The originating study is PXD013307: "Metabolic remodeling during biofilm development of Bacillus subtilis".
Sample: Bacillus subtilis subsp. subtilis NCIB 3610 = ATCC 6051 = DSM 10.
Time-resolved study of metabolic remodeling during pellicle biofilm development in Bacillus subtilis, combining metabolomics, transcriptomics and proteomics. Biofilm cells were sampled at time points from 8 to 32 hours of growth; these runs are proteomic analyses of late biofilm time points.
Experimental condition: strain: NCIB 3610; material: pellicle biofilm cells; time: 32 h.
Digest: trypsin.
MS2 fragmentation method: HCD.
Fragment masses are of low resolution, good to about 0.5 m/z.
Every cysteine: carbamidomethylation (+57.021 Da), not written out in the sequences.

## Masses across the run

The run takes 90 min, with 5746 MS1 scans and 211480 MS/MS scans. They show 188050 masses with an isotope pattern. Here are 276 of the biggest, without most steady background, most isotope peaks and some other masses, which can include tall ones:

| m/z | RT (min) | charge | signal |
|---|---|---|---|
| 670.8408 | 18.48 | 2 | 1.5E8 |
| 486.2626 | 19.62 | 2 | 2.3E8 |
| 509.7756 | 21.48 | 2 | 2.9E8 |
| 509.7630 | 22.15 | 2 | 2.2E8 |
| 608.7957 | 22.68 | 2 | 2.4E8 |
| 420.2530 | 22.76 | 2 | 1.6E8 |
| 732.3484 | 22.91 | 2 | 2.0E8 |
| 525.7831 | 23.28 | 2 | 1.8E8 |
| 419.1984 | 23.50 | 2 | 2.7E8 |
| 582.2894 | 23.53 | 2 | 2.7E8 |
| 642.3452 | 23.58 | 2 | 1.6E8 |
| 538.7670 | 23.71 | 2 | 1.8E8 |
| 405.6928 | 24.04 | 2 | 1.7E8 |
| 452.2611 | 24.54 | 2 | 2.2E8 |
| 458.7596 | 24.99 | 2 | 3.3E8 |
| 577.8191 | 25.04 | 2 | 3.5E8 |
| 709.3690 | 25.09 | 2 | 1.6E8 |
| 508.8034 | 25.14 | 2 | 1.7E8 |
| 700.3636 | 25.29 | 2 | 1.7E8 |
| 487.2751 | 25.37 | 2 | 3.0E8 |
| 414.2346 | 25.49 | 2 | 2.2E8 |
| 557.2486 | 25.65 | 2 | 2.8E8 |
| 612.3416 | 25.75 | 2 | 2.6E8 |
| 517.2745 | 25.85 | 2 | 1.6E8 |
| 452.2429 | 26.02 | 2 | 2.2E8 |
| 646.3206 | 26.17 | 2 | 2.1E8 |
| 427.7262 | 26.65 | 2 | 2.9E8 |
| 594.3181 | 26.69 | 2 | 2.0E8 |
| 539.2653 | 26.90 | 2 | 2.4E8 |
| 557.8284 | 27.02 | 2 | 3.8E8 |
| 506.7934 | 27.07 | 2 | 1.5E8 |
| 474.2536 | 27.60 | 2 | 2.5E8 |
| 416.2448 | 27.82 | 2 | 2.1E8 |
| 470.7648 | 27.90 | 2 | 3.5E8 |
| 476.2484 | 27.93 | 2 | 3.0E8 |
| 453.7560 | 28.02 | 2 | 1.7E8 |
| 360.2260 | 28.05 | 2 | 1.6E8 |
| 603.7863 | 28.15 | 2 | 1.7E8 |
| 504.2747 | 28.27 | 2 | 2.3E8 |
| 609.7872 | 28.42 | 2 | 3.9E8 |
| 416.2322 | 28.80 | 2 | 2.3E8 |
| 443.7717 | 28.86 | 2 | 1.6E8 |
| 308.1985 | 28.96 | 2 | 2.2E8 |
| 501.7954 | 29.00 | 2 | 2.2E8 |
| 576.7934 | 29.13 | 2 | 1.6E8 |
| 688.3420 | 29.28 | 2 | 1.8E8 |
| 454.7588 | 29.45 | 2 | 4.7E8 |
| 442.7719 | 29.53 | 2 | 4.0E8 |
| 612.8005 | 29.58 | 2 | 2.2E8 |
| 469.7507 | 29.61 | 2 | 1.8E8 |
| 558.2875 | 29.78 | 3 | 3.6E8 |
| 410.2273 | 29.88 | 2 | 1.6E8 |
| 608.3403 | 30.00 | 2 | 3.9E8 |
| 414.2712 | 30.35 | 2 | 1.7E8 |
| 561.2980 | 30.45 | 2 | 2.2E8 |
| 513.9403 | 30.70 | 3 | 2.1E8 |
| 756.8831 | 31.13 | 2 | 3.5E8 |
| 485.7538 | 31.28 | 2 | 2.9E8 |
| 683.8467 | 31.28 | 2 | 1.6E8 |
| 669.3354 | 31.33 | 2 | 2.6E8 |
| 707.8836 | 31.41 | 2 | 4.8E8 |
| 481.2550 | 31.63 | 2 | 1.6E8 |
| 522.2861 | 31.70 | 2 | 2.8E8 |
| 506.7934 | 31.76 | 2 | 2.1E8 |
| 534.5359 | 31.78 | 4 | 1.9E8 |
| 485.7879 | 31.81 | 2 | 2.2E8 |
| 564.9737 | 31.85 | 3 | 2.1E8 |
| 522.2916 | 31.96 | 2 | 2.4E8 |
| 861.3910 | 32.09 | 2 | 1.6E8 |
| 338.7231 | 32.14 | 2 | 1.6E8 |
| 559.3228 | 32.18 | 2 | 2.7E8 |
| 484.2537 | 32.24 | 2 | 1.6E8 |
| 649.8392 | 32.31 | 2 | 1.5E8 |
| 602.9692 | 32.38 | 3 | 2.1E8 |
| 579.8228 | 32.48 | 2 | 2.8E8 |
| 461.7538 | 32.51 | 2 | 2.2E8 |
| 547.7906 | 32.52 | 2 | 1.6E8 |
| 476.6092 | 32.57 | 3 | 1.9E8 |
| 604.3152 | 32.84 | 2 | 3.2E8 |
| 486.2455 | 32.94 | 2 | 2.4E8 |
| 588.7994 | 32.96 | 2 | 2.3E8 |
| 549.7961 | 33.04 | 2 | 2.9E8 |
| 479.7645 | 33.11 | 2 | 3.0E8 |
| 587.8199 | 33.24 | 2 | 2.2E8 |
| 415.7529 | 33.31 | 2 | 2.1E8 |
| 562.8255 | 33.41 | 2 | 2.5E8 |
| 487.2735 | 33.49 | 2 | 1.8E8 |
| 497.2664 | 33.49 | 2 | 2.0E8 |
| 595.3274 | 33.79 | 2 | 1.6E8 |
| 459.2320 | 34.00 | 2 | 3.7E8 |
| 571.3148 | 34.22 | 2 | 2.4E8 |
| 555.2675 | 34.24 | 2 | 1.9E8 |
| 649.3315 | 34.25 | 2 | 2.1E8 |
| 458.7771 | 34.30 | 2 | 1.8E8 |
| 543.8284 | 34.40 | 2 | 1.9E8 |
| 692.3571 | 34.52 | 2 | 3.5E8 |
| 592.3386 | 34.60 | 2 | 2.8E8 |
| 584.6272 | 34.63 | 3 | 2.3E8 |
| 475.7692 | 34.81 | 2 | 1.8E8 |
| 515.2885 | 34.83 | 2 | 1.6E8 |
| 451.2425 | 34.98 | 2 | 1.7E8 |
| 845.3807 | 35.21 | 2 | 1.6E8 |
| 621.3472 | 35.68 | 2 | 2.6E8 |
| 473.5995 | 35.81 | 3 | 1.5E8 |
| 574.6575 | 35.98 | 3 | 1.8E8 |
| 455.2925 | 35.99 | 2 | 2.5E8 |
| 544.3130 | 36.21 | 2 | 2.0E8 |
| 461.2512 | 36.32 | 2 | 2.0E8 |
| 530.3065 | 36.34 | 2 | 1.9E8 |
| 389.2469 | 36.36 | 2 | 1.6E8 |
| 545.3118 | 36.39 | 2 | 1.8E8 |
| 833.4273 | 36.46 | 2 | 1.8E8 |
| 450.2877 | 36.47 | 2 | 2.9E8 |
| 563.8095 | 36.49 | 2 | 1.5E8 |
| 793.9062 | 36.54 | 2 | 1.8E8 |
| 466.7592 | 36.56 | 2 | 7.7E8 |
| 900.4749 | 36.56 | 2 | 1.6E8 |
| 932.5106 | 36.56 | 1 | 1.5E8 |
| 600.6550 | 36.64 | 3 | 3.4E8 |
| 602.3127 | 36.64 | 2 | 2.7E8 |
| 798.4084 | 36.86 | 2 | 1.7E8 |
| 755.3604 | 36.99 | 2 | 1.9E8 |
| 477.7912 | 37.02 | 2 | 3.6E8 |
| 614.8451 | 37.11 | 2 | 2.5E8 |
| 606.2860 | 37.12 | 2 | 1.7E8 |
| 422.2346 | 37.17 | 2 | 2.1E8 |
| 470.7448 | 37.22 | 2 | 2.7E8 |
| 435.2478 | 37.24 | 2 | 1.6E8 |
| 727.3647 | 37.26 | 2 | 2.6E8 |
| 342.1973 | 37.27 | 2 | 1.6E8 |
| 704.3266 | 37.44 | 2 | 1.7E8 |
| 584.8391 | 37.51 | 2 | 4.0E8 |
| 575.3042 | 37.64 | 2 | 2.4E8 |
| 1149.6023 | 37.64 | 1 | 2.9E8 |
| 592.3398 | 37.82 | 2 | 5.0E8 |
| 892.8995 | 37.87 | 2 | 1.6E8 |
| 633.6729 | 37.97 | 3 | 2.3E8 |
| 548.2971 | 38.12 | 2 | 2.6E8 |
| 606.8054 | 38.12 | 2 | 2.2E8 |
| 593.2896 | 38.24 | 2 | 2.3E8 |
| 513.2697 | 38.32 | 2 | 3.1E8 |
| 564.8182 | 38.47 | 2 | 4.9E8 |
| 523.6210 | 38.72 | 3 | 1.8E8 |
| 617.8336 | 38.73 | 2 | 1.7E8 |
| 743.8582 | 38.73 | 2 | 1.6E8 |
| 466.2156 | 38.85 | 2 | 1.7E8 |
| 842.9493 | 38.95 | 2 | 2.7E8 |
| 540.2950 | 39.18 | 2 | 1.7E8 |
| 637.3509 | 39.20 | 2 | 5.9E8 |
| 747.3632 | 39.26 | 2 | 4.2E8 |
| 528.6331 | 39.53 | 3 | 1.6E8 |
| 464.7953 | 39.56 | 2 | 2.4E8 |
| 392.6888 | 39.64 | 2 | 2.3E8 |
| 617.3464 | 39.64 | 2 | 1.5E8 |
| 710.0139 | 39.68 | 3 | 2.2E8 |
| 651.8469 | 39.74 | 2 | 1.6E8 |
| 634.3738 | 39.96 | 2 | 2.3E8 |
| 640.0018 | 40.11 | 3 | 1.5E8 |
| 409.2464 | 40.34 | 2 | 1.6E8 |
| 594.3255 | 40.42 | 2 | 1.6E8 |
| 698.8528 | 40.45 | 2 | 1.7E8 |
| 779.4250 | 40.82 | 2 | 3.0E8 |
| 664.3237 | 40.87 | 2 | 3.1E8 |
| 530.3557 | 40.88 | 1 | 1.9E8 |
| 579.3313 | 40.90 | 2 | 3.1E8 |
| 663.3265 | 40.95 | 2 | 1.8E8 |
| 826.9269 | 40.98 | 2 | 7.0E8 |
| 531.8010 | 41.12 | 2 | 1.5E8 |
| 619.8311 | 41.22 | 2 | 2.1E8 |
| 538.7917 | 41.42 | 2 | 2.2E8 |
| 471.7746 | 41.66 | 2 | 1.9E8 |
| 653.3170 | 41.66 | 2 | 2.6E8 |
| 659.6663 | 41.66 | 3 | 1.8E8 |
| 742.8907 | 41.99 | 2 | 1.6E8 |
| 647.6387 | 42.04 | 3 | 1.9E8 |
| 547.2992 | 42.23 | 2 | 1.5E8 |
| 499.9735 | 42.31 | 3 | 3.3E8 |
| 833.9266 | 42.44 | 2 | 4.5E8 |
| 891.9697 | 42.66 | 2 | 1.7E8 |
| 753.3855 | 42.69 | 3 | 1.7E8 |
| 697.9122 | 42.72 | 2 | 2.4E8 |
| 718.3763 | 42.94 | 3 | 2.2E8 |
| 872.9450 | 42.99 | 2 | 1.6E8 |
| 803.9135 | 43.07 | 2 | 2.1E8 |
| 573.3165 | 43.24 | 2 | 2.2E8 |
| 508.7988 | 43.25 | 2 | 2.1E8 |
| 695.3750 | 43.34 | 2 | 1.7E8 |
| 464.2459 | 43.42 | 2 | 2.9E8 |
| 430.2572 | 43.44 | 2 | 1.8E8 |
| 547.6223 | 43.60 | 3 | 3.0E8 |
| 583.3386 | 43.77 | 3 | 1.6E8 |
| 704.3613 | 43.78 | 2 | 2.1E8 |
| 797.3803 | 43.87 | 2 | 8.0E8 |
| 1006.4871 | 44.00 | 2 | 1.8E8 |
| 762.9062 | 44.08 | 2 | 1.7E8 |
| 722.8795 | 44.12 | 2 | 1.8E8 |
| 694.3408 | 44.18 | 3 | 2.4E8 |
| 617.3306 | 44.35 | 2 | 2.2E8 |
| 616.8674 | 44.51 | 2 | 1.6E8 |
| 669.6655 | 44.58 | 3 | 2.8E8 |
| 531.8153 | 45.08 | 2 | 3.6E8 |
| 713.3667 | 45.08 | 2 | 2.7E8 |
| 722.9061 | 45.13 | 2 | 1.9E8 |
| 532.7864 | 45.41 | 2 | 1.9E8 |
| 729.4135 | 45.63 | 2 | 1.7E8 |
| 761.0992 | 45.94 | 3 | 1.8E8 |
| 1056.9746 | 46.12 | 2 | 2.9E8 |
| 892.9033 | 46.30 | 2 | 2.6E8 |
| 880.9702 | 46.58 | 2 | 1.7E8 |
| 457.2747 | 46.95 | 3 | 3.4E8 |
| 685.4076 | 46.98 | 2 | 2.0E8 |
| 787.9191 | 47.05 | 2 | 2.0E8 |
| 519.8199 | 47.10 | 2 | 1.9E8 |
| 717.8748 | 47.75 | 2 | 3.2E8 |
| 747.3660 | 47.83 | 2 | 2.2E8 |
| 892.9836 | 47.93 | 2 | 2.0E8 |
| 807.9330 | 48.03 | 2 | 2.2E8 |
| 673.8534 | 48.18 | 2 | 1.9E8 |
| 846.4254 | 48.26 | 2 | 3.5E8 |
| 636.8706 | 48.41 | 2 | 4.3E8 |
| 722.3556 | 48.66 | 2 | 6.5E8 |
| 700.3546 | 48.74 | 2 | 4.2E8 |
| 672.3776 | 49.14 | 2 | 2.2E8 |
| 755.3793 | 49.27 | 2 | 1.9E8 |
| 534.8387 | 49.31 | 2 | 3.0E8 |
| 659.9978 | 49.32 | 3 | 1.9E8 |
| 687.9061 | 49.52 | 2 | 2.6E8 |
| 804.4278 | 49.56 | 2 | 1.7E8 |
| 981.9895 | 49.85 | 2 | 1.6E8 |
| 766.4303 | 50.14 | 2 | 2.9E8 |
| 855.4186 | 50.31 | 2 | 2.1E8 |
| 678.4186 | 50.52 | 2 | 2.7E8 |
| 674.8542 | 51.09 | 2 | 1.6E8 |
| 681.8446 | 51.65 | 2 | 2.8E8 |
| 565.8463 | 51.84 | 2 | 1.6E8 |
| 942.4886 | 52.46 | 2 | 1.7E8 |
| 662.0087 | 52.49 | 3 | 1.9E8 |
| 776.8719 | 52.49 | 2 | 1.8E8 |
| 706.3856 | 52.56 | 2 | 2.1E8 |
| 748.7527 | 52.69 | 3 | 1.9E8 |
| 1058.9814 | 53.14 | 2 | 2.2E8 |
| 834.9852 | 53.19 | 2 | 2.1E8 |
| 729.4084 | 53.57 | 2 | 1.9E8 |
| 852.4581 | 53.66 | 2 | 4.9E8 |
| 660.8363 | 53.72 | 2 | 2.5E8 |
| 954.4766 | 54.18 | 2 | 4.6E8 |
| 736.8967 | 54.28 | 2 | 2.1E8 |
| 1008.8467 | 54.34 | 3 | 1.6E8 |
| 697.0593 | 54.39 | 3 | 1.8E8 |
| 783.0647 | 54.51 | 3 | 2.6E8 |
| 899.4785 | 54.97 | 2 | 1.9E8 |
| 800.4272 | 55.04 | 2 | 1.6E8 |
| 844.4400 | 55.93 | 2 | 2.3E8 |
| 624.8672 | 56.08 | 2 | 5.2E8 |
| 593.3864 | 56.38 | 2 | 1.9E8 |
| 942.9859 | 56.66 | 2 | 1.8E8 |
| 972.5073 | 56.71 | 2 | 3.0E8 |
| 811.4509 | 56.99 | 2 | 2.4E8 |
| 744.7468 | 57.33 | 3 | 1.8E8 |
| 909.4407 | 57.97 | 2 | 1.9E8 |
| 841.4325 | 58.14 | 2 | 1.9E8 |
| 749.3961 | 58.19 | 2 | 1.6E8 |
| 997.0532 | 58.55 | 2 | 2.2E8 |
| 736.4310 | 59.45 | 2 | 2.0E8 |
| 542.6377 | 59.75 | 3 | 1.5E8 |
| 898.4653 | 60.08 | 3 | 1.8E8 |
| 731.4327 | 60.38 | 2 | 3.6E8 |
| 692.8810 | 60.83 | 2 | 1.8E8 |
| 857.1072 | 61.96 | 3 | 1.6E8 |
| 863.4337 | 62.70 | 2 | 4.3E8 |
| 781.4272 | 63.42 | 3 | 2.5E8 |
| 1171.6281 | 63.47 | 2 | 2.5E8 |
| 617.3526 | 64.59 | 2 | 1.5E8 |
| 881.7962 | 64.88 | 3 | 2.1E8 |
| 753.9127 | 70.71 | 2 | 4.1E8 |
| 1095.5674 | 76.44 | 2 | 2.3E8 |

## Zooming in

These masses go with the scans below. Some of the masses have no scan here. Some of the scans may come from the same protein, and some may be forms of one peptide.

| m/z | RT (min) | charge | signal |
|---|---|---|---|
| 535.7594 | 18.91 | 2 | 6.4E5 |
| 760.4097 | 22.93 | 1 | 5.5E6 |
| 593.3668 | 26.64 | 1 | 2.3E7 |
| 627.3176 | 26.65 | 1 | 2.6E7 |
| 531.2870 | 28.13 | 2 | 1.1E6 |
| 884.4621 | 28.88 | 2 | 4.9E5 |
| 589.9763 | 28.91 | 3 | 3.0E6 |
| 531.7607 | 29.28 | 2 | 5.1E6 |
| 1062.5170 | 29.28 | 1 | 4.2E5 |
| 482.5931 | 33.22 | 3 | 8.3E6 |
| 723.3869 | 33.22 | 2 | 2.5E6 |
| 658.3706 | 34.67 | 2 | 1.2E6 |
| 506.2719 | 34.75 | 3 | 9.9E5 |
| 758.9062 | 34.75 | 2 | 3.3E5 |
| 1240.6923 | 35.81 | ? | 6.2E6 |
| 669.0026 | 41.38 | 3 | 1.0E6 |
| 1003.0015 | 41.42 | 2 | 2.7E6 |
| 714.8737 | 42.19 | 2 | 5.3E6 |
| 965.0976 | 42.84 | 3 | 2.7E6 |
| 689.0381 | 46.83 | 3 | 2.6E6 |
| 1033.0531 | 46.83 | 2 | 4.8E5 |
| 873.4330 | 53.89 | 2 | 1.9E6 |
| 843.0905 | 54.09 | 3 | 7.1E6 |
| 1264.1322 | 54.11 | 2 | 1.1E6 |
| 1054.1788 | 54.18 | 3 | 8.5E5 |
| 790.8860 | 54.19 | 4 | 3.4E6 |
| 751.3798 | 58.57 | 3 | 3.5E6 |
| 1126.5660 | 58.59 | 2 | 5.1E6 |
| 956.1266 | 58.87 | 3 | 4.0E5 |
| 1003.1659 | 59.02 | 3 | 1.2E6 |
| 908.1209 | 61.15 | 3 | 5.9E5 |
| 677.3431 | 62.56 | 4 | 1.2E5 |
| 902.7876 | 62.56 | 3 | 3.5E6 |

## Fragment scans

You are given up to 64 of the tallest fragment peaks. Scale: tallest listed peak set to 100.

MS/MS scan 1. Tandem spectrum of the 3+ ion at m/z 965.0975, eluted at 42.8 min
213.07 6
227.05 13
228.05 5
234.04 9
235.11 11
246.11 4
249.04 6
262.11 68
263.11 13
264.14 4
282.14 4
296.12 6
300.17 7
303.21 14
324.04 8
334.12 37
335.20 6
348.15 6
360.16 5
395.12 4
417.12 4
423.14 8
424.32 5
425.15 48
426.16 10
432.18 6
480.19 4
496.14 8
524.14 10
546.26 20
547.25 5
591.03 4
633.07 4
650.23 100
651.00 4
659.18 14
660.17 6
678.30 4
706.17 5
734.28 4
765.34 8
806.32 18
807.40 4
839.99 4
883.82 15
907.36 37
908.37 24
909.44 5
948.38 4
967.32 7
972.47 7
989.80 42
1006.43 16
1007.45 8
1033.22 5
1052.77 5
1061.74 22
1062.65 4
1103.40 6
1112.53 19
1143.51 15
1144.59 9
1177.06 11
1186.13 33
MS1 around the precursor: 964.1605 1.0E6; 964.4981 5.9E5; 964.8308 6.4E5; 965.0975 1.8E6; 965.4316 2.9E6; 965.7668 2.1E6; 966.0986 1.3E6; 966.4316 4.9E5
Best hit: TCYVFTGSPDSYQDEHVTFINEGAR (confidence 99%)
From: Uncharacterized protein YwjB (ywjB, P45862)
Marked peaks:
ion	m/z
a2	234.04
y2	246.11
b2	262.11
y3	303.21
b3	425.15
b3 iso1	426.16
y4	432.18
b4	524.14
y5	546.26
y5 iso1	547.25
y6	659.18
y6 iso1	660.17
y7	806.32
y7 iso1	807.40
y14^2	839.99
y15^2	883.82
y8	907.36
y8 iso1	908.37
y17^2	989.80
y9	1006.43
y9 iso1	1007.45
y19^2	1061.74
y10	1143.51
y10 iso1	1144.59

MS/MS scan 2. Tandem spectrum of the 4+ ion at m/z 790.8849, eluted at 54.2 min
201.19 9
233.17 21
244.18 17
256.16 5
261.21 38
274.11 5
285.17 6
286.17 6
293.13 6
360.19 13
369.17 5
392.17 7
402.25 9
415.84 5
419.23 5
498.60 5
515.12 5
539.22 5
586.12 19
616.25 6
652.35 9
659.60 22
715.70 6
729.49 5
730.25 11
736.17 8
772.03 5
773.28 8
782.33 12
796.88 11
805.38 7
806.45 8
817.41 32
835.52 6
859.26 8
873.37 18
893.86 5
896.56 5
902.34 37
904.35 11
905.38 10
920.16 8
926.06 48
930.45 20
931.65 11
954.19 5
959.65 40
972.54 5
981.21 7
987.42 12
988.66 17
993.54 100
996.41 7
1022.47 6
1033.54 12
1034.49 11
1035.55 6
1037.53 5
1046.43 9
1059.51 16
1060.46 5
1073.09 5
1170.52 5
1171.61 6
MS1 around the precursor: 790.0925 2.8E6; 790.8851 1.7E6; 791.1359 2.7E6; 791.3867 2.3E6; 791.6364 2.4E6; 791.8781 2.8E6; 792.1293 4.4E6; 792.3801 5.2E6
Best hit: AITTASNDQDRQDAIQDFHEVCLILMR (confidence 90%)
From: SPbeta prophage-derived pesticidal crystal protein-like YokG (yokG, O32000)
Marked peaks:
ion	m/z
b3	286.17
b4-H2O	369.17
y3-NH3	402.25
y3	419.23
y9^2	586.12
y10^2	659.60
y6	805.38
y14^2	873.37
b9	902.34
y7	904.35
y15^2	930.45
y8	1033.54
y9	1170.52

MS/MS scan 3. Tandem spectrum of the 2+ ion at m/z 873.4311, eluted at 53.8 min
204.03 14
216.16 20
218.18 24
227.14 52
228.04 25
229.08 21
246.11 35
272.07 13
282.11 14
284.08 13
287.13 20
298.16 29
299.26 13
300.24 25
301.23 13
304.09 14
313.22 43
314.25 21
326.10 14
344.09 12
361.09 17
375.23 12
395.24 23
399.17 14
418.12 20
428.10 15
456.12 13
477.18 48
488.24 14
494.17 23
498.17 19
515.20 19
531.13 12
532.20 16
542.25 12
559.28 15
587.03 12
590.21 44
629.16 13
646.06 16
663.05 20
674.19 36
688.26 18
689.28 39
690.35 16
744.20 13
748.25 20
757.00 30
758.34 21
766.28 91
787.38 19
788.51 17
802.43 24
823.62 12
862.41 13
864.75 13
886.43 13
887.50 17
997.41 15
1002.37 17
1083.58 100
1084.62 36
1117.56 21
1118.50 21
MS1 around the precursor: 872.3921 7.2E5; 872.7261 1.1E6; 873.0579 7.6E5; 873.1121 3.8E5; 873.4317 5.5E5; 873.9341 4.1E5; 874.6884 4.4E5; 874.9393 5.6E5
Best hit: NMDGNMPLALVIGSEGK (confidence 99%)
From: Putative TrmH family tRNA/rRNA methyltransferase YacO (yacO, Q06753)
Marked peaks:
ion	m/z
y2	204.03
a2	218.18
b2	246.11
b3-NH3	344.09
b3	361.09
b4	418.12
y5	477.18
b5-NH3	515.20
b5	532.20
y11^2	542.25
y6	590.21
b6-NH3	646.06
b6	663.05
y7	689.28
y7 iso1	690.35
y8	802.43
y11	1083.58
y11 iso1	1084.62

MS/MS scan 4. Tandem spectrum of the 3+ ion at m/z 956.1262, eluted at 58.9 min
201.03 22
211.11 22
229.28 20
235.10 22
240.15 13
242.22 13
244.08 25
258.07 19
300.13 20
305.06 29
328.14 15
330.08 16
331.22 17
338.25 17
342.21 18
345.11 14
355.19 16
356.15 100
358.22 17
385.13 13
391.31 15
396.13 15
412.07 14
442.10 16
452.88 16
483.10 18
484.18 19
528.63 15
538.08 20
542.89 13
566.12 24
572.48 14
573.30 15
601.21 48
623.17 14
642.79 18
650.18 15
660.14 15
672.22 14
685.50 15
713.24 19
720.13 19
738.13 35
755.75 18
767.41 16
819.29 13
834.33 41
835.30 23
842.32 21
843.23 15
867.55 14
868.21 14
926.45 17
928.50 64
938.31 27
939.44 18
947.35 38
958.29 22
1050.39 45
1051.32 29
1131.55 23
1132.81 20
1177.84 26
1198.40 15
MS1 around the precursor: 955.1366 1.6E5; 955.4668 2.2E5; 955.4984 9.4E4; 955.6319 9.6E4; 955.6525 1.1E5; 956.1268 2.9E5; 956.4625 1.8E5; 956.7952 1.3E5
Best hit: RGEFM[Oxidation]NEAVPAGEGAMAAILGMDAEALK at M+1 (confidence 30%) or anything else (confidence 70%)
From: Malonyl CoA-acyl carrier protein transacylase (fabD, P71019), if the peptide is right
Marked peaks:
ion	m/z
y2-H2O	242.22
y3	331.22
y8	834.33
y8 iso1	835.30
b17^2	868.21
y9	947.35
y20^2	958.29
b9	1050.39
b9 iso1	1051.32
y11	1131.55

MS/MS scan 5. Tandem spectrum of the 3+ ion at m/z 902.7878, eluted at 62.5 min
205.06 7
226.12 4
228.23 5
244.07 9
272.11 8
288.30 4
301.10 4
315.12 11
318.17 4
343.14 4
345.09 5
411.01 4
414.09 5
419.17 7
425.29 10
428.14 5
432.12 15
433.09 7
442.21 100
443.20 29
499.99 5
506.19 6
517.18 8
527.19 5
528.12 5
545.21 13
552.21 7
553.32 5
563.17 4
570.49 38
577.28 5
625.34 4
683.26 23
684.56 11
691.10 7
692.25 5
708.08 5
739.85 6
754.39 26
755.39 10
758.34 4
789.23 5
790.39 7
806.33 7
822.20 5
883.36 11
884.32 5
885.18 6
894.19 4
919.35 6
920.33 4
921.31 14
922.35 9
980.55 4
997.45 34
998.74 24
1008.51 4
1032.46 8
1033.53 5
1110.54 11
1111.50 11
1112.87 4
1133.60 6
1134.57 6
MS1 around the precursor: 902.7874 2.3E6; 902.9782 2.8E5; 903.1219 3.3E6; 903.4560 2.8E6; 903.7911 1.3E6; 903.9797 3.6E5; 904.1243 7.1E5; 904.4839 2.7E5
Best hit: MANDIYNVGSTTSELINEALQPGLR (confidence 99%)
From: SPbeta prophage-derived pesticidal crystal protein-like YokG (yokG, O32000)
Marked peaks:
ion	m/z
y3	345.09
b4-H2O	414.09
b4	432.12
y4	442.21
y4 iso1	443.20
a5	517.18
b5-H2O	527.19
b5	545.21
y5	570.49
y6	683.26
y7	754.39
y7 iso1	755.39
b7	822.20
y8	883.36
y8 iso1	884.32
b8	921.31
b8 iso1	922.35
y9	997.45
y10	1110.54

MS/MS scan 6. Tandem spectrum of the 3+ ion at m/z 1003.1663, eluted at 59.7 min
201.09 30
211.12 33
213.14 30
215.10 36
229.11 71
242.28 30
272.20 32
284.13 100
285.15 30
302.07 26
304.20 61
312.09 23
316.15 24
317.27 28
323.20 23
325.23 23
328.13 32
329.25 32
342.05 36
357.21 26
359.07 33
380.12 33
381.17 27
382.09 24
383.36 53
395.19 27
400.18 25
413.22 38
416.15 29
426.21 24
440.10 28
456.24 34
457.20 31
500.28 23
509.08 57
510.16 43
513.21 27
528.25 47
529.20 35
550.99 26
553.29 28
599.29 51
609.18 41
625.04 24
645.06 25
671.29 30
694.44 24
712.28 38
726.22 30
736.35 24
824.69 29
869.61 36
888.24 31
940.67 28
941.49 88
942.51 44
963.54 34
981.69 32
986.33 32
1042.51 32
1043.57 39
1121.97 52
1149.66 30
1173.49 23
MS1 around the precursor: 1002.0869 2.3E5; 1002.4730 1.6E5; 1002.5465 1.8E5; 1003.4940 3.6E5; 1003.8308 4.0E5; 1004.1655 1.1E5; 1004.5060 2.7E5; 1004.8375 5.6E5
Best hit: no reliable match

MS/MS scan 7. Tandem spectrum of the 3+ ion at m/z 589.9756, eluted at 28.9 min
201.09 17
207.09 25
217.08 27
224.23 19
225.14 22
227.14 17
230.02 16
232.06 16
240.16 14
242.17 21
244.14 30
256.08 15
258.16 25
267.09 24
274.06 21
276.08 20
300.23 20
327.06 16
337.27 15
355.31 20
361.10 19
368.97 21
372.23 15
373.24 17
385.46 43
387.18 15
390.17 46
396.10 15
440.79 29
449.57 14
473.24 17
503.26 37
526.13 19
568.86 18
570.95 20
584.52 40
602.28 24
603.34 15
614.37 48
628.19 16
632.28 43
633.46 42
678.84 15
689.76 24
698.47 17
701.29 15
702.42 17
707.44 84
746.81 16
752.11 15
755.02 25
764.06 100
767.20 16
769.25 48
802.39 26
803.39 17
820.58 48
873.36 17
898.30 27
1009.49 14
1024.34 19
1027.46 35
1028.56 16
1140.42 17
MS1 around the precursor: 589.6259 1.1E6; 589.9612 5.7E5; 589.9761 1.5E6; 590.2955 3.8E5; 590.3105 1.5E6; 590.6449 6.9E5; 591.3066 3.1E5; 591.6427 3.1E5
Best hit: KLLGESLEEHEINEK (confidence 99%)
From: SPbeta prophage-derived pesticidal crystal protein-like YokG (yokG, O32000)
Marked peaks:
ion	m/z
b2-NH3	225.14
b2	242.17
y2-H2O	258.16
y2	276.08
b3-H2O	337.27
b3	355.31
y6^2	385.46
y3	390.17
y4	503.26
b10^2	568.86
y9^2	570.95
y10^2	614.37
y5	632.28
y11^2	678.84
b12^2	689.76
y12^2	707.44
b13^2	746.81
y13^2	764.06
y6	769.25
b14-H2O^2	802.39
y14^2	820.58
y7	898.30
y8	1027.46
y8 iso1	1028.56

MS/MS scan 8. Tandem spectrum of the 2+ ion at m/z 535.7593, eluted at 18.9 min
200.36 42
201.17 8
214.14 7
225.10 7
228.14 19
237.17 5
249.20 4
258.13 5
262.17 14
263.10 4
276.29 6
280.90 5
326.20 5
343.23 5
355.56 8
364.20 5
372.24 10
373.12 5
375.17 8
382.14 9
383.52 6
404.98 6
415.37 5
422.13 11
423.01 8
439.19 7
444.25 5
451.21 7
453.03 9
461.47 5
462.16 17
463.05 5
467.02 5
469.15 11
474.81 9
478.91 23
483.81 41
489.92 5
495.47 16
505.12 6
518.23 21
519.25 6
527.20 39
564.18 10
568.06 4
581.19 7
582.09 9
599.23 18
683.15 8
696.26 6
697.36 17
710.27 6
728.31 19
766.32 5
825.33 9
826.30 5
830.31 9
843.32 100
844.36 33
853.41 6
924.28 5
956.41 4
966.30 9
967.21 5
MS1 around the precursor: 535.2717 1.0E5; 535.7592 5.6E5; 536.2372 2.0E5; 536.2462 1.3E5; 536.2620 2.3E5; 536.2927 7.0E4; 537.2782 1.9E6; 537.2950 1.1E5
Best hit: NIDEHSLDK (confidence 99%)
From: SPbeta prophage-derived uncharacterized protein YokE (yokE, O32002)
Marked peaks:
ion	m/z
b2	228.14
y2	262.17
b3-NH3	326.20
b3	343.23
y3	375.17
y7^2	422.13
y4	462.16
y4 iso1	463.05
y8^2	478.91
y5	599.23
b6	696.26
y6-H2O	710.27
y6	728.31
y7-H2O	825.33
y7	843.32
y7 iso1	844.36
b8	924.28
y8	956.41

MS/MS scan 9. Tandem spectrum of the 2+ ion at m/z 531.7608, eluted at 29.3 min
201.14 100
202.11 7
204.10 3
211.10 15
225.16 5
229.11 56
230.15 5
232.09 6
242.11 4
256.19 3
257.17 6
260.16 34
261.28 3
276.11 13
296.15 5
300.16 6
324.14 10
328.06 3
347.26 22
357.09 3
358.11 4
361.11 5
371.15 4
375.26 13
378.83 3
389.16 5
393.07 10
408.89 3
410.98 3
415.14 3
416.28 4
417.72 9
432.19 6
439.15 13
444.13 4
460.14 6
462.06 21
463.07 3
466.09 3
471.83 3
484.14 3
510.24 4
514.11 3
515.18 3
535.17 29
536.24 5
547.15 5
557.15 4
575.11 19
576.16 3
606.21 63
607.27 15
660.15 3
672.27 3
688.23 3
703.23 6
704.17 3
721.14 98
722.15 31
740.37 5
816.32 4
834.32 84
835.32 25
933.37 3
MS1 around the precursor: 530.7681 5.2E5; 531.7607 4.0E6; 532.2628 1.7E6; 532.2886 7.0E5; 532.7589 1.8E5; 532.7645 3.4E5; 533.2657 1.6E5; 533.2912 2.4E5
Best hit: EVLDACDIK (confidence 99%)
From: Malonyl CoA-acyl carrier protein transacylase (fabD, P71019)
Marked peaks:
ion	m/z
a2	201.14
b2-H2O	211.10
b2	229.11
y2-H2O	242.11
y2	260.16
b3-H2O	324.14
y3-H2O	357.09
y3-NH3	358.11
y6^2	361.11
y3	375.26
y7^2	417.72
b4-H2O	439.15
b5-H2O	510.24
y4	535.17
y4 iso1	536.24
y5	606.21
y5 iso1	607.27
b6	688.23
y6-H2O	703.23
y6	721.14
y6 iso1	722.15
y7-H2O	816.32
y7	834.32
y7 iso1	835.32
y8	933.37

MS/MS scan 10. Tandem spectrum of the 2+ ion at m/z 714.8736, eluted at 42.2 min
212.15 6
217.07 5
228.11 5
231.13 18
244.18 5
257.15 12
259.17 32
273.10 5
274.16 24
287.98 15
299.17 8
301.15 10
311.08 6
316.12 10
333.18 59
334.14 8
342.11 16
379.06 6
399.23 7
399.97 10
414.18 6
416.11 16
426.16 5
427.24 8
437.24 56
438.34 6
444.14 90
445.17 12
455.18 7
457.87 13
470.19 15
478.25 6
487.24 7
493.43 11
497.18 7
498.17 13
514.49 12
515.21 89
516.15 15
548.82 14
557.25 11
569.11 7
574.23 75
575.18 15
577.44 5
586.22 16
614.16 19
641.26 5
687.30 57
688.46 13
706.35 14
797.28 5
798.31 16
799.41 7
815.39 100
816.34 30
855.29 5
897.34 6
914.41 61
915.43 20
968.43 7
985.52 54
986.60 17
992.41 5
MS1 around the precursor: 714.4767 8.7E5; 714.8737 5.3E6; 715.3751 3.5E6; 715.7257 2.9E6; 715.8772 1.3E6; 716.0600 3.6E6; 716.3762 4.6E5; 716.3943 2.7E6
Best hit: [Gln->pyro-Glu]-QFGQAVQLHYVR (confidence 99%)
From: Uncharacterized protein YwjB (ywjB, P45862)
Marked peaks:
ion	m/z
a2	231.13
y2-NH3	257.15
b2	259.17
y2	274.16
a3	287.98
b3-NH3	299.17
b3	316.12
a4	416.11
b4-H2O	426.16
b4-NH3	427.24
y3	437.24
y3 iso1	438.34
b4	444.14
b4 iso1	445.17
y7^2	457.87
a5	487.24
y8^2	493.43
b5-H2O	497.18
b5-NH3	498.17
b5	515.21
b5 iso1	516.15
y4-NH3 or y9^2	557.25
y4	574.23
y4 iso1	575.18
a6 or y10^2	586.22
b6	614.16
y5	687.30
y5 iso1	688.46
y6	815.39
y6 iso1	816.34
b8	855.29
y7	914.41
y7 iso1	915.43
y8-NH3	968.43
y8	985.52
y8 iso1	986.60
b9	992.41

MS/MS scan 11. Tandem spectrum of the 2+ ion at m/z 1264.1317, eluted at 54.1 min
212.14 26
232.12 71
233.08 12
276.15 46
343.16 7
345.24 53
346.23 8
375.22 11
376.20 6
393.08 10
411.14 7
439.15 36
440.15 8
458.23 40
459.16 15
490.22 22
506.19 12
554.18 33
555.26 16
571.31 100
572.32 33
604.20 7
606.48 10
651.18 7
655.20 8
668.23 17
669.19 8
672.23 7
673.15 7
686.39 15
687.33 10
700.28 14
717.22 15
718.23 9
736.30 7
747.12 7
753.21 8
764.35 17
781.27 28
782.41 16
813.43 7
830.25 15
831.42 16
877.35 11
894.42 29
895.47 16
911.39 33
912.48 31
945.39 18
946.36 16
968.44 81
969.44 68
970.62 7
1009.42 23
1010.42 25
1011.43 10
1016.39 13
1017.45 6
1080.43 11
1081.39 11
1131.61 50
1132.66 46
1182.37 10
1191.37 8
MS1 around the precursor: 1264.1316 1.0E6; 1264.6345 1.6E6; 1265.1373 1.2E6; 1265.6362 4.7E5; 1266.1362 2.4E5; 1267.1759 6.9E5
Best hit: M[Oxidation]KYDNLLDATSQYGPQDLLLGR (confidence 99%)
From: SPbeta prophage-derived pesticidal crystal protein-like YokG (yokG, O32000)
Marked peaks:
ion	m/z
y2	232.12
b2	276.15
y3	345.24
a3	411.14
b3	439.15
b3 iso1	440.15
y4	458.23
y4 iso1	459.16
b4	554.18
b4 iso1	555.26
y5	571.31
y5 iso1	572.32
b5-NH3	651.18
b5	668.23
b5 iso1	669.19
y6	686.39
a6	753.21
b6-NH3	764.35
b6	781.27
b6 iso1	782.41
b7-NH3	877.35
b7	894.42
b7 iso1	895.47
y8	911.39
y9	968.44
b8	1009.42
b9	1080.43
y10	1131.61

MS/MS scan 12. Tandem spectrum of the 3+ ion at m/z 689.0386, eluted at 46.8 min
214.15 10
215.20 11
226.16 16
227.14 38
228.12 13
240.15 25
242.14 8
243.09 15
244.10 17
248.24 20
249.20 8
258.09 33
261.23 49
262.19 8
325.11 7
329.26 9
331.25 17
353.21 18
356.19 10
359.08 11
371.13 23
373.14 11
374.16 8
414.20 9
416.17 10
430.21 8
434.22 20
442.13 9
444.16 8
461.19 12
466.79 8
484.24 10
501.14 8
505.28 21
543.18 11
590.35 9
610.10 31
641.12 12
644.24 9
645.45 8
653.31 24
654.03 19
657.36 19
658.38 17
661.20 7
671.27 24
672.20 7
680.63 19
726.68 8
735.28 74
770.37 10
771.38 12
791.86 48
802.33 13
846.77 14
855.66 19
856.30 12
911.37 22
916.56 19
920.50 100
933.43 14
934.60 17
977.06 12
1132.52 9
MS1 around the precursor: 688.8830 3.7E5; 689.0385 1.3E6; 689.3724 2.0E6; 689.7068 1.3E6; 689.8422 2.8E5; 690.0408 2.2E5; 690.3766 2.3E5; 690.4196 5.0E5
Best hit: LIEQLYSPVRFEESINK (confidence 99%)
From: Malonyl CoA-acyl carrier protein transacylase (fabD, P71019)
Marked peaks:
ion	m/z
b2	227.14
y2-NH3	244.10
y2	261.23
b3	356.19
y4	461.19
b4	484.24
y5	590.35
y10^2	610.10
y11^2	653.31
y12^2	735.28
y13^2	791.86
b14^2 or y14-H2O^2	846.77
y14^2	855.66

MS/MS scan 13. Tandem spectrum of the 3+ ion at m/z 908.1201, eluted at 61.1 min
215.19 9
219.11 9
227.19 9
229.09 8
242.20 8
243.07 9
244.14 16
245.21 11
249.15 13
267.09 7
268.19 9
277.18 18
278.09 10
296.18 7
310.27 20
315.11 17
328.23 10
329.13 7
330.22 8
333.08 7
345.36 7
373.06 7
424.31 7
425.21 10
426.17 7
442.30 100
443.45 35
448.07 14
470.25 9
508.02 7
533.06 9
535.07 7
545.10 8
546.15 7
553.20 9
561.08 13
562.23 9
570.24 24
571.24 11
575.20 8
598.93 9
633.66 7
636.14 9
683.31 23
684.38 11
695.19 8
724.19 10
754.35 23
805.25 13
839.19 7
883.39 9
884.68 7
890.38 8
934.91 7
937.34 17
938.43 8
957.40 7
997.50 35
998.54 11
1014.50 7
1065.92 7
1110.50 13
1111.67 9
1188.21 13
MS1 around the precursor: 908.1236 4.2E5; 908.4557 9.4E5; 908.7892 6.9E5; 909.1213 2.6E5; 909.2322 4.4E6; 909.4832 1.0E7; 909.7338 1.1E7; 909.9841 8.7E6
Against scan 5, the neutral mass is about 16.00 Da heavier. Shared peaks include that scan's y5, y6, y7, y8, y9 and y10. Moved by the same mass: scan 5's b4 to 448.07, b5 to 561.08, b8 to 937.34.
Best hit: M[Oxidation]ANDIYNVGSTTSELINEALQPGLR (confidence 99%)
From: SPbeta prophage-derived pesticidal crystal protein-like YokG (yokG, O32000)
Marked peaks:
ion	m/z
b2	219.11
b3-H2O	315.11
b3	333.08
y4-NH3	425.21
y4 or y8^2	442.30
b4	448.07
y5-NH3	553.20
b5	561.08
y5	570.24
y5 iso1	571.24
y6	683.31
y6 iso1	684.38
b6	724.19
y7	754.35
y8	883.39
b8	937.34
b8 iso1	938.43
y9	997.50
y9 iso1	998.54
y10	1110.50
y10 iso1	1111.67

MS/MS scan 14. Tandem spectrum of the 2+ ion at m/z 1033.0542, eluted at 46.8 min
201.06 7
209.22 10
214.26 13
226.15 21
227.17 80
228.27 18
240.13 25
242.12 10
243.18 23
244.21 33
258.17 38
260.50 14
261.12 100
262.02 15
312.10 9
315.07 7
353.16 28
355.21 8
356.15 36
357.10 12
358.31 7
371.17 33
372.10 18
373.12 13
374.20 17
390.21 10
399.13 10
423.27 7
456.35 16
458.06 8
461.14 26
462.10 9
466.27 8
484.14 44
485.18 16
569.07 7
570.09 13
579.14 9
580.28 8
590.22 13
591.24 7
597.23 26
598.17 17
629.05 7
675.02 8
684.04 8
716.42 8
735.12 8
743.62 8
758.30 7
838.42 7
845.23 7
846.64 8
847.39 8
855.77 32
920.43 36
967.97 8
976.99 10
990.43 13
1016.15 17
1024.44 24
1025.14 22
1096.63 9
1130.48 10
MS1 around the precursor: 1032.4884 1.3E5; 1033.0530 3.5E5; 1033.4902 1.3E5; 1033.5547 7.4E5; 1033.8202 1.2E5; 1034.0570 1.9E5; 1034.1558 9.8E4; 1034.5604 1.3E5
Same neutral mass as scan 12, at another charge and at about the same time. The peaks in common include scan 12's b2, b3, b4, y2, y4, y5, y12^2 and y14^2.
Best hit: LIEQLYSPVRFEESINK (confidence 99%)
From: Malonyl CoA-acyl carrier protein transacylase (fabD, P71019)
Marked peaks:
ion	m/z
b2-H2O	209.22
b2	227.17
y2-H2O	243.18
y2	261.12
b3	356.15
b3 iso1	357.10
y3	374.20
a4	456.35
y4	461.14
y4 iso1	462.10
b4-H2O	466.27
b4	484.14
b4 iso1	485.18
b5-H2O	579.14
y5	590.22
b5	597.23
y12^2	735.12
y14^2	855.77
y15^2	920.43

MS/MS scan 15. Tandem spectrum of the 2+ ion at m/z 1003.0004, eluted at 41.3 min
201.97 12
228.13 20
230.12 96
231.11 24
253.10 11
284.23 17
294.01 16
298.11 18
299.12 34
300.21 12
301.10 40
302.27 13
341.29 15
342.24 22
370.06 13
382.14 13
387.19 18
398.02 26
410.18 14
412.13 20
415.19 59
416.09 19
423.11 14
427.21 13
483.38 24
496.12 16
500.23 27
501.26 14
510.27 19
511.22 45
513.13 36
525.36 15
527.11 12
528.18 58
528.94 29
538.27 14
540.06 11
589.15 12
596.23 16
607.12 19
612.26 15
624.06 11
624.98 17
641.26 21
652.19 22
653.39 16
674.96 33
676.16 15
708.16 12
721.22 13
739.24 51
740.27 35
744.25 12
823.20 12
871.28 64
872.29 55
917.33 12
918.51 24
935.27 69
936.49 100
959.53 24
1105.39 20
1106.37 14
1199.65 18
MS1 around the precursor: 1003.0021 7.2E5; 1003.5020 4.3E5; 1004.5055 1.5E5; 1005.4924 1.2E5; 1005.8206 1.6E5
Best hit: TQANILTGTGLPVSNDEM[Oxidation]K (confidence 99%)
From: SPbeta prophage-derived pesticidal crystal protein-like YokG (yokG, O32000)
Marked peaks:
ion	m/z
a2	201.97
b2	230.12
y2	294.01
b3	301.10
a4	387.19
b4-NH3	398.02
b4	415.19
b4 iso1	416.09
y3	423.11
a5	500.23
b5-H2O	510.27
b5-NH3	511.22
b5	528.18
y4	538.27
b6	641.26
y5	652.19
y6-H2O	721.22
y6	739.24
y8-H2O	917.33
y8	935.27
y10	1105.39
y10 iso1	1106.37

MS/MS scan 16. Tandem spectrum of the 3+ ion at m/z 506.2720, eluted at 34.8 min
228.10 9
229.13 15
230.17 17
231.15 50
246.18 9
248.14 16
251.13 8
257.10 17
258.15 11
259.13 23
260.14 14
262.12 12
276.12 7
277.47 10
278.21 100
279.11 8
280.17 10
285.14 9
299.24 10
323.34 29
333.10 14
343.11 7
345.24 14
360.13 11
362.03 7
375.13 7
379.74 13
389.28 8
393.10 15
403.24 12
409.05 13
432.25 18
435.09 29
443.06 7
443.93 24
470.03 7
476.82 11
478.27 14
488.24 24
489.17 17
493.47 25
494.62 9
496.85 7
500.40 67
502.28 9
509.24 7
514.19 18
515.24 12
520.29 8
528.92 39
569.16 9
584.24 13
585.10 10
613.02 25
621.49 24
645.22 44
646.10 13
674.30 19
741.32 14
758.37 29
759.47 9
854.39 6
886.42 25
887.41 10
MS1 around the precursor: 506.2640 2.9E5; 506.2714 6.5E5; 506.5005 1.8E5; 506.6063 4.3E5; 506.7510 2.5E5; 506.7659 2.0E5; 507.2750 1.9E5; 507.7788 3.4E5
Best hit: QFGQAVQLHYVRA (confidence 99%)
From: Uncharacterized protein YwjB (ywjB, P45862)
Marked peaks:
ion	m/z
y2-H2O	228.10
y2-NH3	229.13
b4^2	231.15
y2	246.18
a2	248.14
b2	276.12
b3	333.10
y3	345.24
y6^2	379.74
b4-H2O	443.06
y7^2	443.93
y8^2	493.47
parent-H2O^3	500.40
b5-H2O	514.19
y9^2	528.92
y11^2	621.49
y5	645.22
y5 iso1	646.10
y6	758.37
b8-H2O	854.39
y7	886.42
y7 iso1	887.41

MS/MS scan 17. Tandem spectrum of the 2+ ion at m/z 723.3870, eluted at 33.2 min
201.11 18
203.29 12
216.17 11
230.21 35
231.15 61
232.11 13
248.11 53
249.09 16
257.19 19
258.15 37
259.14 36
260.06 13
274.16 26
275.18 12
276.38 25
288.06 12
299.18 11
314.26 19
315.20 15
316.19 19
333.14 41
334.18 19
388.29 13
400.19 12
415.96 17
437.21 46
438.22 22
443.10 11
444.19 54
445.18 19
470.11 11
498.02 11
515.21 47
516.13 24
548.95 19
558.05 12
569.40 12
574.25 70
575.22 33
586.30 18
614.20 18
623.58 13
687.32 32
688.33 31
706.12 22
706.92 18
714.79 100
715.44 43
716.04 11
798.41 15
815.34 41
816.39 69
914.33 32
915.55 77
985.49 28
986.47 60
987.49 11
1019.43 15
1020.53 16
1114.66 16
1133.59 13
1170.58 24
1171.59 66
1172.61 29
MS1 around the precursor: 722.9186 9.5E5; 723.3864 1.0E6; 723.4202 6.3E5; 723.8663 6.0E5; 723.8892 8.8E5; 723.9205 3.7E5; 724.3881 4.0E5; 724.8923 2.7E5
Relative to scan 10, the neutral mass is about 17.03 Da heavier. The peaks in common include that scan's y2, y3, y4, y5, y6, y7 and y8. Moved by the same mass: scan 10's b3 to 333.14.
Best hit: QFGQAVQLHYVR (confidence 99%)
From: Uncharacterized protein YwjB (ywjB, P45862)
Marked peaks:
ion	m/z
a2	248.11
b2-H2O	258.15
y2	274.16
b3	333.14
y3	437.21
b4-H2O	443.10
b4-NH3	444.19
b4-NH3 iso1	445.18
b5-NH3	515.21
y4	574.25
y4 iso1	575.22
b6-NH3	614.20
y5	687.32
parent-H2O^2	714.79
y6-NH3	798.41
y6	815.34
y7	914.33
y8	985.49
y10	1170.58

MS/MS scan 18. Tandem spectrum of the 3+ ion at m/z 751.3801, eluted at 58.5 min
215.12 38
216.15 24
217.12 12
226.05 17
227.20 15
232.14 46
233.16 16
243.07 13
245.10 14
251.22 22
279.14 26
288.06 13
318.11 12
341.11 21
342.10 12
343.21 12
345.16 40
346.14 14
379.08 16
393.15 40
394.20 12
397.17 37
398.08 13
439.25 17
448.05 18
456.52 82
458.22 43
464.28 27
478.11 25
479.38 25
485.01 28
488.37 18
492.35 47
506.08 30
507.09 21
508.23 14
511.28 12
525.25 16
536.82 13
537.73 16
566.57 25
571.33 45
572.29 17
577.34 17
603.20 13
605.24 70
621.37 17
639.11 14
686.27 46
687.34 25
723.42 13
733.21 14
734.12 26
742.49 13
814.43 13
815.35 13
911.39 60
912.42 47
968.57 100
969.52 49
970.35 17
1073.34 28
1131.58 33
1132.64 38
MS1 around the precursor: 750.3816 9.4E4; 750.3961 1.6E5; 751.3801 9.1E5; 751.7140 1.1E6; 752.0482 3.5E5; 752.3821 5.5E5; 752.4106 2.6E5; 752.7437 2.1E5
Against scan 11, this peptide measures about 275.13 Da lighter. The peaks in common include scan 11's y2, y3, y4, y5, y6, y8, y9 and y10. Shifted by that mass: that scan's b4 to 279.14 (b2 here), b5 to 393.15 (b3 here), b6 to 506.08 (b4 here), b8 to 734.12 (b6 here).
Best hit: YDNLLDATSQYGPQDLLLGR (confidence 99%)
From: SPbeta prophage-derived pesticidal crystal protein-like YokG (yokG, O32000)
Marked peaks:
ion	m/z
y2	232.14
b2	279.14
y3	345.16
b3	393.15
b3 iso1	394.20
y8^2	456.52
y4	458.22
y9^2	485.01
b4	506.08
y10^2	566.57
y5	571.33
y5 iso1	572.29
y6	686.27
y6 iso1	687.34
b6	734.12
y7	814.43
y8	911.39
y9	968.57
y9 iso1	969.52
y10	1131.58

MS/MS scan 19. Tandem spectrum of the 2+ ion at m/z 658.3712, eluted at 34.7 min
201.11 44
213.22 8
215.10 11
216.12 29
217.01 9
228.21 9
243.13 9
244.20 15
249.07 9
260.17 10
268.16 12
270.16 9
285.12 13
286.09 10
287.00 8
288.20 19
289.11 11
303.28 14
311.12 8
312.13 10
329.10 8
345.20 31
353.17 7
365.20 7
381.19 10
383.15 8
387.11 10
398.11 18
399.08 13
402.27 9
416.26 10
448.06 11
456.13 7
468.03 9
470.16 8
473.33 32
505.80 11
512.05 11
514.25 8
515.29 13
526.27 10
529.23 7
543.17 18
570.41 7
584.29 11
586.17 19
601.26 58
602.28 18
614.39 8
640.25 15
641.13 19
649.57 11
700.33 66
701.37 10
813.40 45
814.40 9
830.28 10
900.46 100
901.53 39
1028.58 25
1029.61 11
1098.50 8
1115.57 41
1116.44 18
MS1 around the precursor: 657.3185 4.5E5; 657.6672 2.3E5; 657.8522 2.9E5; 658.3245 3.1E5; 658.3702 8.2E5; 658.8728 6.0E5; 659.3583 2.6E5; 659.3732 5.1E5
Best hit: SLSQSLVQQGIR (confidence 99%)
From: Uncharacterized oxidoreductase YhxC (yhxC, P40397)
Marked peaks:
ion	m/z
b2	201.11
a3	260.17
b3-H2O or y2-H2O	270.16
y2 or b3	288.20
y3	345.20
b4-H2O	398.11
b4	416.26
y4-NH3	456.13
y4	473.33
y5-NH3	584.29
y5	601.26
y5 iso1	602.28
parent-H2O^2	649.57
y6	700.33
y6 iso1	701.37
y7	813.40
y7 iso1	814.40
y8	900.46
y8 iso1	901.53
y9 or b10	1028.58
y10-NH3	1098.50
y10	1115.57
y10 iso1	1116.44

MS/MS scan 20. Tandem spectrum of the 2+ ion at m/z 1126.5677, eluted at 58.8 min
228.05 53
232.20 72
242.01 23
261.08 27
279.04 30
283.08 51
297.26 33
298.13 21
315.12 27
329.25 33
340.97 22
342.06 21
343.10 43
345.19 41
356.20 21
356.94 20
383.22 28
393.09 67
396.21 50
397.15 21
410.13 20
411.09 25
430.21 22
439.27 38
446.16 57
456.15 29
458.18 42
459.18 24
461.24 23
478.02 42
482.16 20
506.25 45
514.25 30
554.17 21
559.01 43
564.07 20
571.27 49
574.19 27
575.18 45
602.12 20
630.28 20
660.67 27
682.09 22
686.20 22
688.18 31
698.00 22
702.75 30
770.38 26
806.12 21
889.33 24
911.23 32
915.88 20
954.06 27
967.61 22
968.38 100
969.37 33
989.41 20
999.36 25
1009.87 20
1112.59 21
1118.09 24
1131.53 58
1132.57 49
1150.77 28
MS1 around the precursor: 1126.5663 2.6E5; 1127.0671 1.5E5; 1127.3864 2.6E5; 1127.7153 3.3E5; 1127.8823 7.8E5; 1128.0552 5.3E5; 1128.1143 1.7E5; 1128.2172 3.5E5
Same neutral mass as scan 18, at another charge and at about the same time. Recurring here: that scan's y2, y3, y4, y5, y6, y8, y9 and y10.
Best hit: YDNLLDATSQYGPQDLLLGR (confidence 99%)
From: SPbeta prophage-derived pesticidal crystal protein-like YokG (yokG, O32000)
Marked peaks:
ion	m/z
y2	232.20
b2-H2O	261.08
b2	279.04
y3	345.19
b3	393.09
y4	458.18
b4	506.25
y5	571.27
b5-NH3	602.12
y11^2	630.28
y6	686.20
b8-NH3	889.33
y8	911.23
y9	968.38
y9 iso1	969.37
y10	1131.53
y10 iso1	1132.57

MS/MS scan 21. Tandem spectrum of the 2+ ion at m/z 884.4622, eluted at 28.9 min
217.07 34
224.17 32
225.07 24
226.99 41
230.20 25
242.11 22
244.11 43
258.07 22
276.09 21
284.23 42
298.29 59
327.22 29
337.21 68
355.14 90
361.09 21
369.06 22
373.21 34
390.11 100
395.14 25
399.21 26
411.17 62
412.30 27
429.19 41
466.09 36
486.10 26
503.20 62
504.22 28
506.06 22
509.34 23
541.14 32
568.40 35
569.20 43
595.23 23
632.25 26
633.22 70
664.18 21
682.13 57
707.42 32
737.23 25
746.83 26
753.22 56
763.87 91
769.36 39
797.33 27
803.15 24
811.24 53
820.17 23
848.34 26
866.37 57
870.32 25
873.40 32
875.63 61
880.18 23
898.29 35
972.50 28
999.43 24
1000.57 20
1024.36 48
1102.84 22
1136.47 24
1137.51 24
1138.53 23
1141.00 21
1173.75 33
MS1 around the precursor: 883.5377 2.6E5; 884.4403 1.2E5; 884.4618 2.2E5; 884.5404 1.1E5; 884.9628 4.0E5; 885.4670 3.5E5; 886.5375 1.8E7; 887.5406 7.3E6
The same neutral mass as scan 7, in a different charge state and at about the same time. The peaks in common include scan 7's y2, y3, y4, y5, y6, y7, y12^2 and y13^2.
Best hit: KLLGESLEEHEINEK (confidence 99%)
From: SPbeta prophage-derived pesticidal crystal protein-like YokG (yokG, O32000)
Marked peaks:
ion	m/z
b2-H2O	224.17
b2	242.11
y2-H2O	258.07
y2	276.09
a3	327.22
b3-H2O	337.21
b3	355.14
y3	390.11
b4-NH3	395.14
y4-NH3	486.10
y4	503.20
y4 iso1	504.22
b5	541.14
y5	632.25
y12^2	707.42
b13^2	746.83
y13^2	763.87
y6	769.36
b8	870.32
parent-H2O^2	875.63
y7	898.29
b9	999.43
b10	1136.47

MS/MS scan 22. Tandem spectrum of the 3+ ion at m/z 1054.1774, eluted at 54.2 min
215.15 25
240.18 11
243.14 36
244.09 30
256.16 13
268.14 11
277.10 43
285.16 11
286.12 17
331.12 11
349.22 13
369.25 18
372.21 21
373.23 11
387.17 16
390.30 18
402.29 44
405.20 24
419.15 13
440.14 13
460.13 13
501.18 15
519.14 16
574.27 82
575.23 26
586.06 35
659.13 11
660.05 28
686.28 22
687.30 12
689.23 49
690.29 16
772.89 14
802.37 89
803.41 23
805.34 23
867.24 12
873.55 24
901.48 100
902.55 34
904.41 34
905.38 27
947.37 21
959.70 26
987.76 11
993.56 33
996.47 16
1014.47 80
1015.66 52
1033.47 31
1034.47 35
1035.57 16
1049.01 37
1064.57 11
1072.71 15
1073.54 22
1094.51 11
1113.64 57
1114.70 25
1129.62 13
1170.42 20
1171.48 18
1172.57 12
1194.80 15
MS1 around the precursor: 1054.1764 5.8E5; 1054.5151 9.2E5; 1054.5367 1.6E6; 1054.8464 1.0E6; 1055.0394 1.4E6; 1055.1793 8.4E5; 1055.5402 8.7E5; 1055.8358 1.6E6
The same neutral mass as scan 2, at another charge and at about the same time. Recurring here: that scan's b3, y3, y6, y7, y8, y9 and y9^2.
Best hit: AITTASNDQDRQDAIQDFHEVCLILMR (confidence 90%)
From: SPbeta prophage-derived pesticidal crystal protein-like YokG (yokG, O32000)
Marked peaks:
ion	m/z
b3-H2O	268.14
b3	286.12
b4-H2O	369.25
b4	387.17
y3	419.15
b5-H2O	440.14
y9^2	586.06
b7	659.13
y6	805.34
y7	904.41
y8	1033.47
b19^2	1064.57
y17^2	1072.71
y9	1170.42
y9 iso1	1171.48

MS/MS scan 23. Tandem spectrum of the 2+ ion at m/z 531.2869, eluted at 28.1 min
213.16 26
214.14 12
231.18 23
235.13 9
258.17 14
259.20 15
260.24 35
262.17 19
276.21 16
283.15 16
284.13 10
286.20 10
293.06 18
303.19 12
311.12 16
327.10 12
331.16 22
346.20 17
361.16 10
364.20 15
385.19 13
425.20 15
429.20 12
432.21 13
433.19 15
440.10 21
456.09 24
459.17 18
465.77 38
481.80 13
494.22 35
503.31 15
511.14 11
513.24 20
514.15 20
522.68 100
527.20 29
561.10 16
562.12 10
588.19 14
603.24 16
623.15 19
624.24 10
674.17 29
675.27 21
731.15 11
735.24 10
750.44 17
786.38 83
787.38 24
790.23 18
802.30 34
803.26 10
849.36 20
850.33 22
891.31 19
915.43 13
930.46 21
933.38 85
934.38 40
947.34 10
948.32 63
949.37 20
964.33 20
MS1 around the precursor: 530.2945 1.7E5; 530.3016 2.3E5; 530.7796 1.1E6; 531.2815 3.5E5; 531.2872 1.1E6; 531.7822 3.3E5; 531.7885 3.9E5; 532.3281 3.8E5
Best hit: KFYEYAIK (confidence 99%)
From: SPbeta prophage-derived uncharacterized protein YokE (yokE, O32002)
Marked peaks:
ion	m/z
b2-H2O	258.17
y2	260.24
b2	276.21
y3	331.16
y4	494.22
parent-H2O^2	522.68
y5	623.15
y5 iso1	624.24
y6	786.38
y6 iso1	787.38
b6	802.30
b6 iso1	803.26
b7	915.43
y7	933.38
y7 iso1	934.38

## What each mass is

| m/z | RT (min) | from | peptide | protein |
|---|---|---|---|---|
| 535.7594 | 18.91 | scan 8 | NIDEHSLDK | yokE |
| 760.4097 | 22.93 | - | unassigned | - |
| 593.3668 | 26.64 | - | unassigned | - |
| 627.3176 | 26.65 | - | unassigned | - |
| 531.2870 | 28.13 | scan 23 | KFYEYAIK | yokE |
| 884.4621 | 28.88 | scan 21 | KLLGESLEEHEINEK | yokG |
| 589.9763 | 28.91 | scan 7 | KLLGESLEEHEINEK | yokG |
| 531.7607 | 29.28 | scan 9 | EVLDACDIK | fabD |
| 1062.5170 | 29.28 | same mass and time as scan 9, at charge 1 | EVLDACDIK | fabD |
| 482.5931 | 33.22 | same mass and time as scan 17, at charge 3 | QFGQAVQLHYVR | ywjB |
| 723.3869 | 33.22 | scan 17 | QFGQAVQLHYVR | ywjB |
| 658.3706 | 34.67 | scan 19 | SLSQSLVQQGIR | yhxC |
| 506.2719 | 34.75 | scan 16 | QFGQAVQLHYVRA | ywjB |
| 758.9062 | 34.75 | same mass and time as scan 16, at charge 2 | QFGQAVQLHYVRA | ywjB |
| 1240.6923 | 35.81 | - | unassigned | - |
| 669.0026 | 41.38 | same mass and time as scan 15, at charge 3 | TQANILTGTGLPVSNDEM[Oxidation]K | yokG |
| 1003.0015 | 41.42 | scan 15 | TQANILTGTGLPVSNDEM[Oxidation]K | yokG |
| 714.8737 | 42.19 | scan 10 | [Gln->pyro-Glu]-QFGQAVQLHYVR | ywjB |
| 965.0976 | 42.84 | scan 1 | TCYVFTGSPDSYQDEHVTFINEGAR | ywjB |
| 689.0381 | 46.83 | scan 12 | LIEQLYSPVRFEESINK | fabD |
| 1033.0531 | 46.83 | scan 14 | LIEQLYSPVRFEESINK | fabD |
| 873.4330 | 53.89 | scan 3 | NMDGNMPLALVIGSEGK | yacO |
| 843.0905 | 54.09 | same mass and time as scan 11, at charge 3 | M[Oxidation]KYDNLLDATSQYGPQDLLLGR | yokG |
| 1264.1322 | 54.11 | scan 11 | M[Oxidation]KYDNLLDATSQYGPQDLLLGR | yokG |
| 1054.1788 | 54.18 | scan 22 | AITTASNDQDRQDAIQDFHEVCLILMR | yokG |
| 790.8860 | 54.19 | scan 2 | AITTASNDQDRQDAIQDFHEVCLILMR | yokG |
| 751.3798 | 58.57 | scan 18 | YDNLLDATSQYGPQDLLLGR | yokG |
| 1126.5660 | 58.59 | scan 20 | YDNLLDATSQYGPQDLLLGR | yokG |
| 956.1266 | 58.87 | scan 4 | RGEFM[Oxidation]NEAVPAGEGAMAAILGMDAEALK at M+1 (only a guess) | fabD, if the peptide is right |
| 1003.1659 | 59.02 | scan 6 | unassigned | - |
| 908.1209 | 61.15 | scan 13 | M[Oxidation]ANDIYNVGSTTSELINEALQPGLR | yokG |
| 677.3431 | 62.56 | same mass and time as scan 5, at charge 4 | MANDIYNVGSTTSELINEALQPGLR | yokG |
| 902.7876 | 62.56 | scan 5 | MANDIYNVGSTTSELINEALQPGLR | yokG |

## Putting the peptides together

- Scans 1, 10, 16 and 17: 3 peptides of Uncharacterized protein YwjB (ywjB, P45862). These scans cover residues 71-95 and 162-174 of its 174 residues.
- Scans 2, 5, 7, 11, 13, 15, 18, 20, 21 and 22: 6 peptides of SPbeta prophage-derived pesticidal crystal protein-like YokG (yokG, O32000). These scans cover residues 1-22, 34-52, 95-146 and 211-225 of its 357 residues.
- Scans 8 and 23: 2 peptides of SPbeta prophage-derived uncharacterized protein YokE (yokE, O32002). These scans cover residues 37-44 and 142-150 of its 160 residues.
- Scans 9, 12 and 14: 2 peptides of Malonyl CoA-acyl carrier protein transacylase (fabD, P71019). These scans cover residues 214-222 and 247-263 of its 317 residues. Scan 4 may belong here too.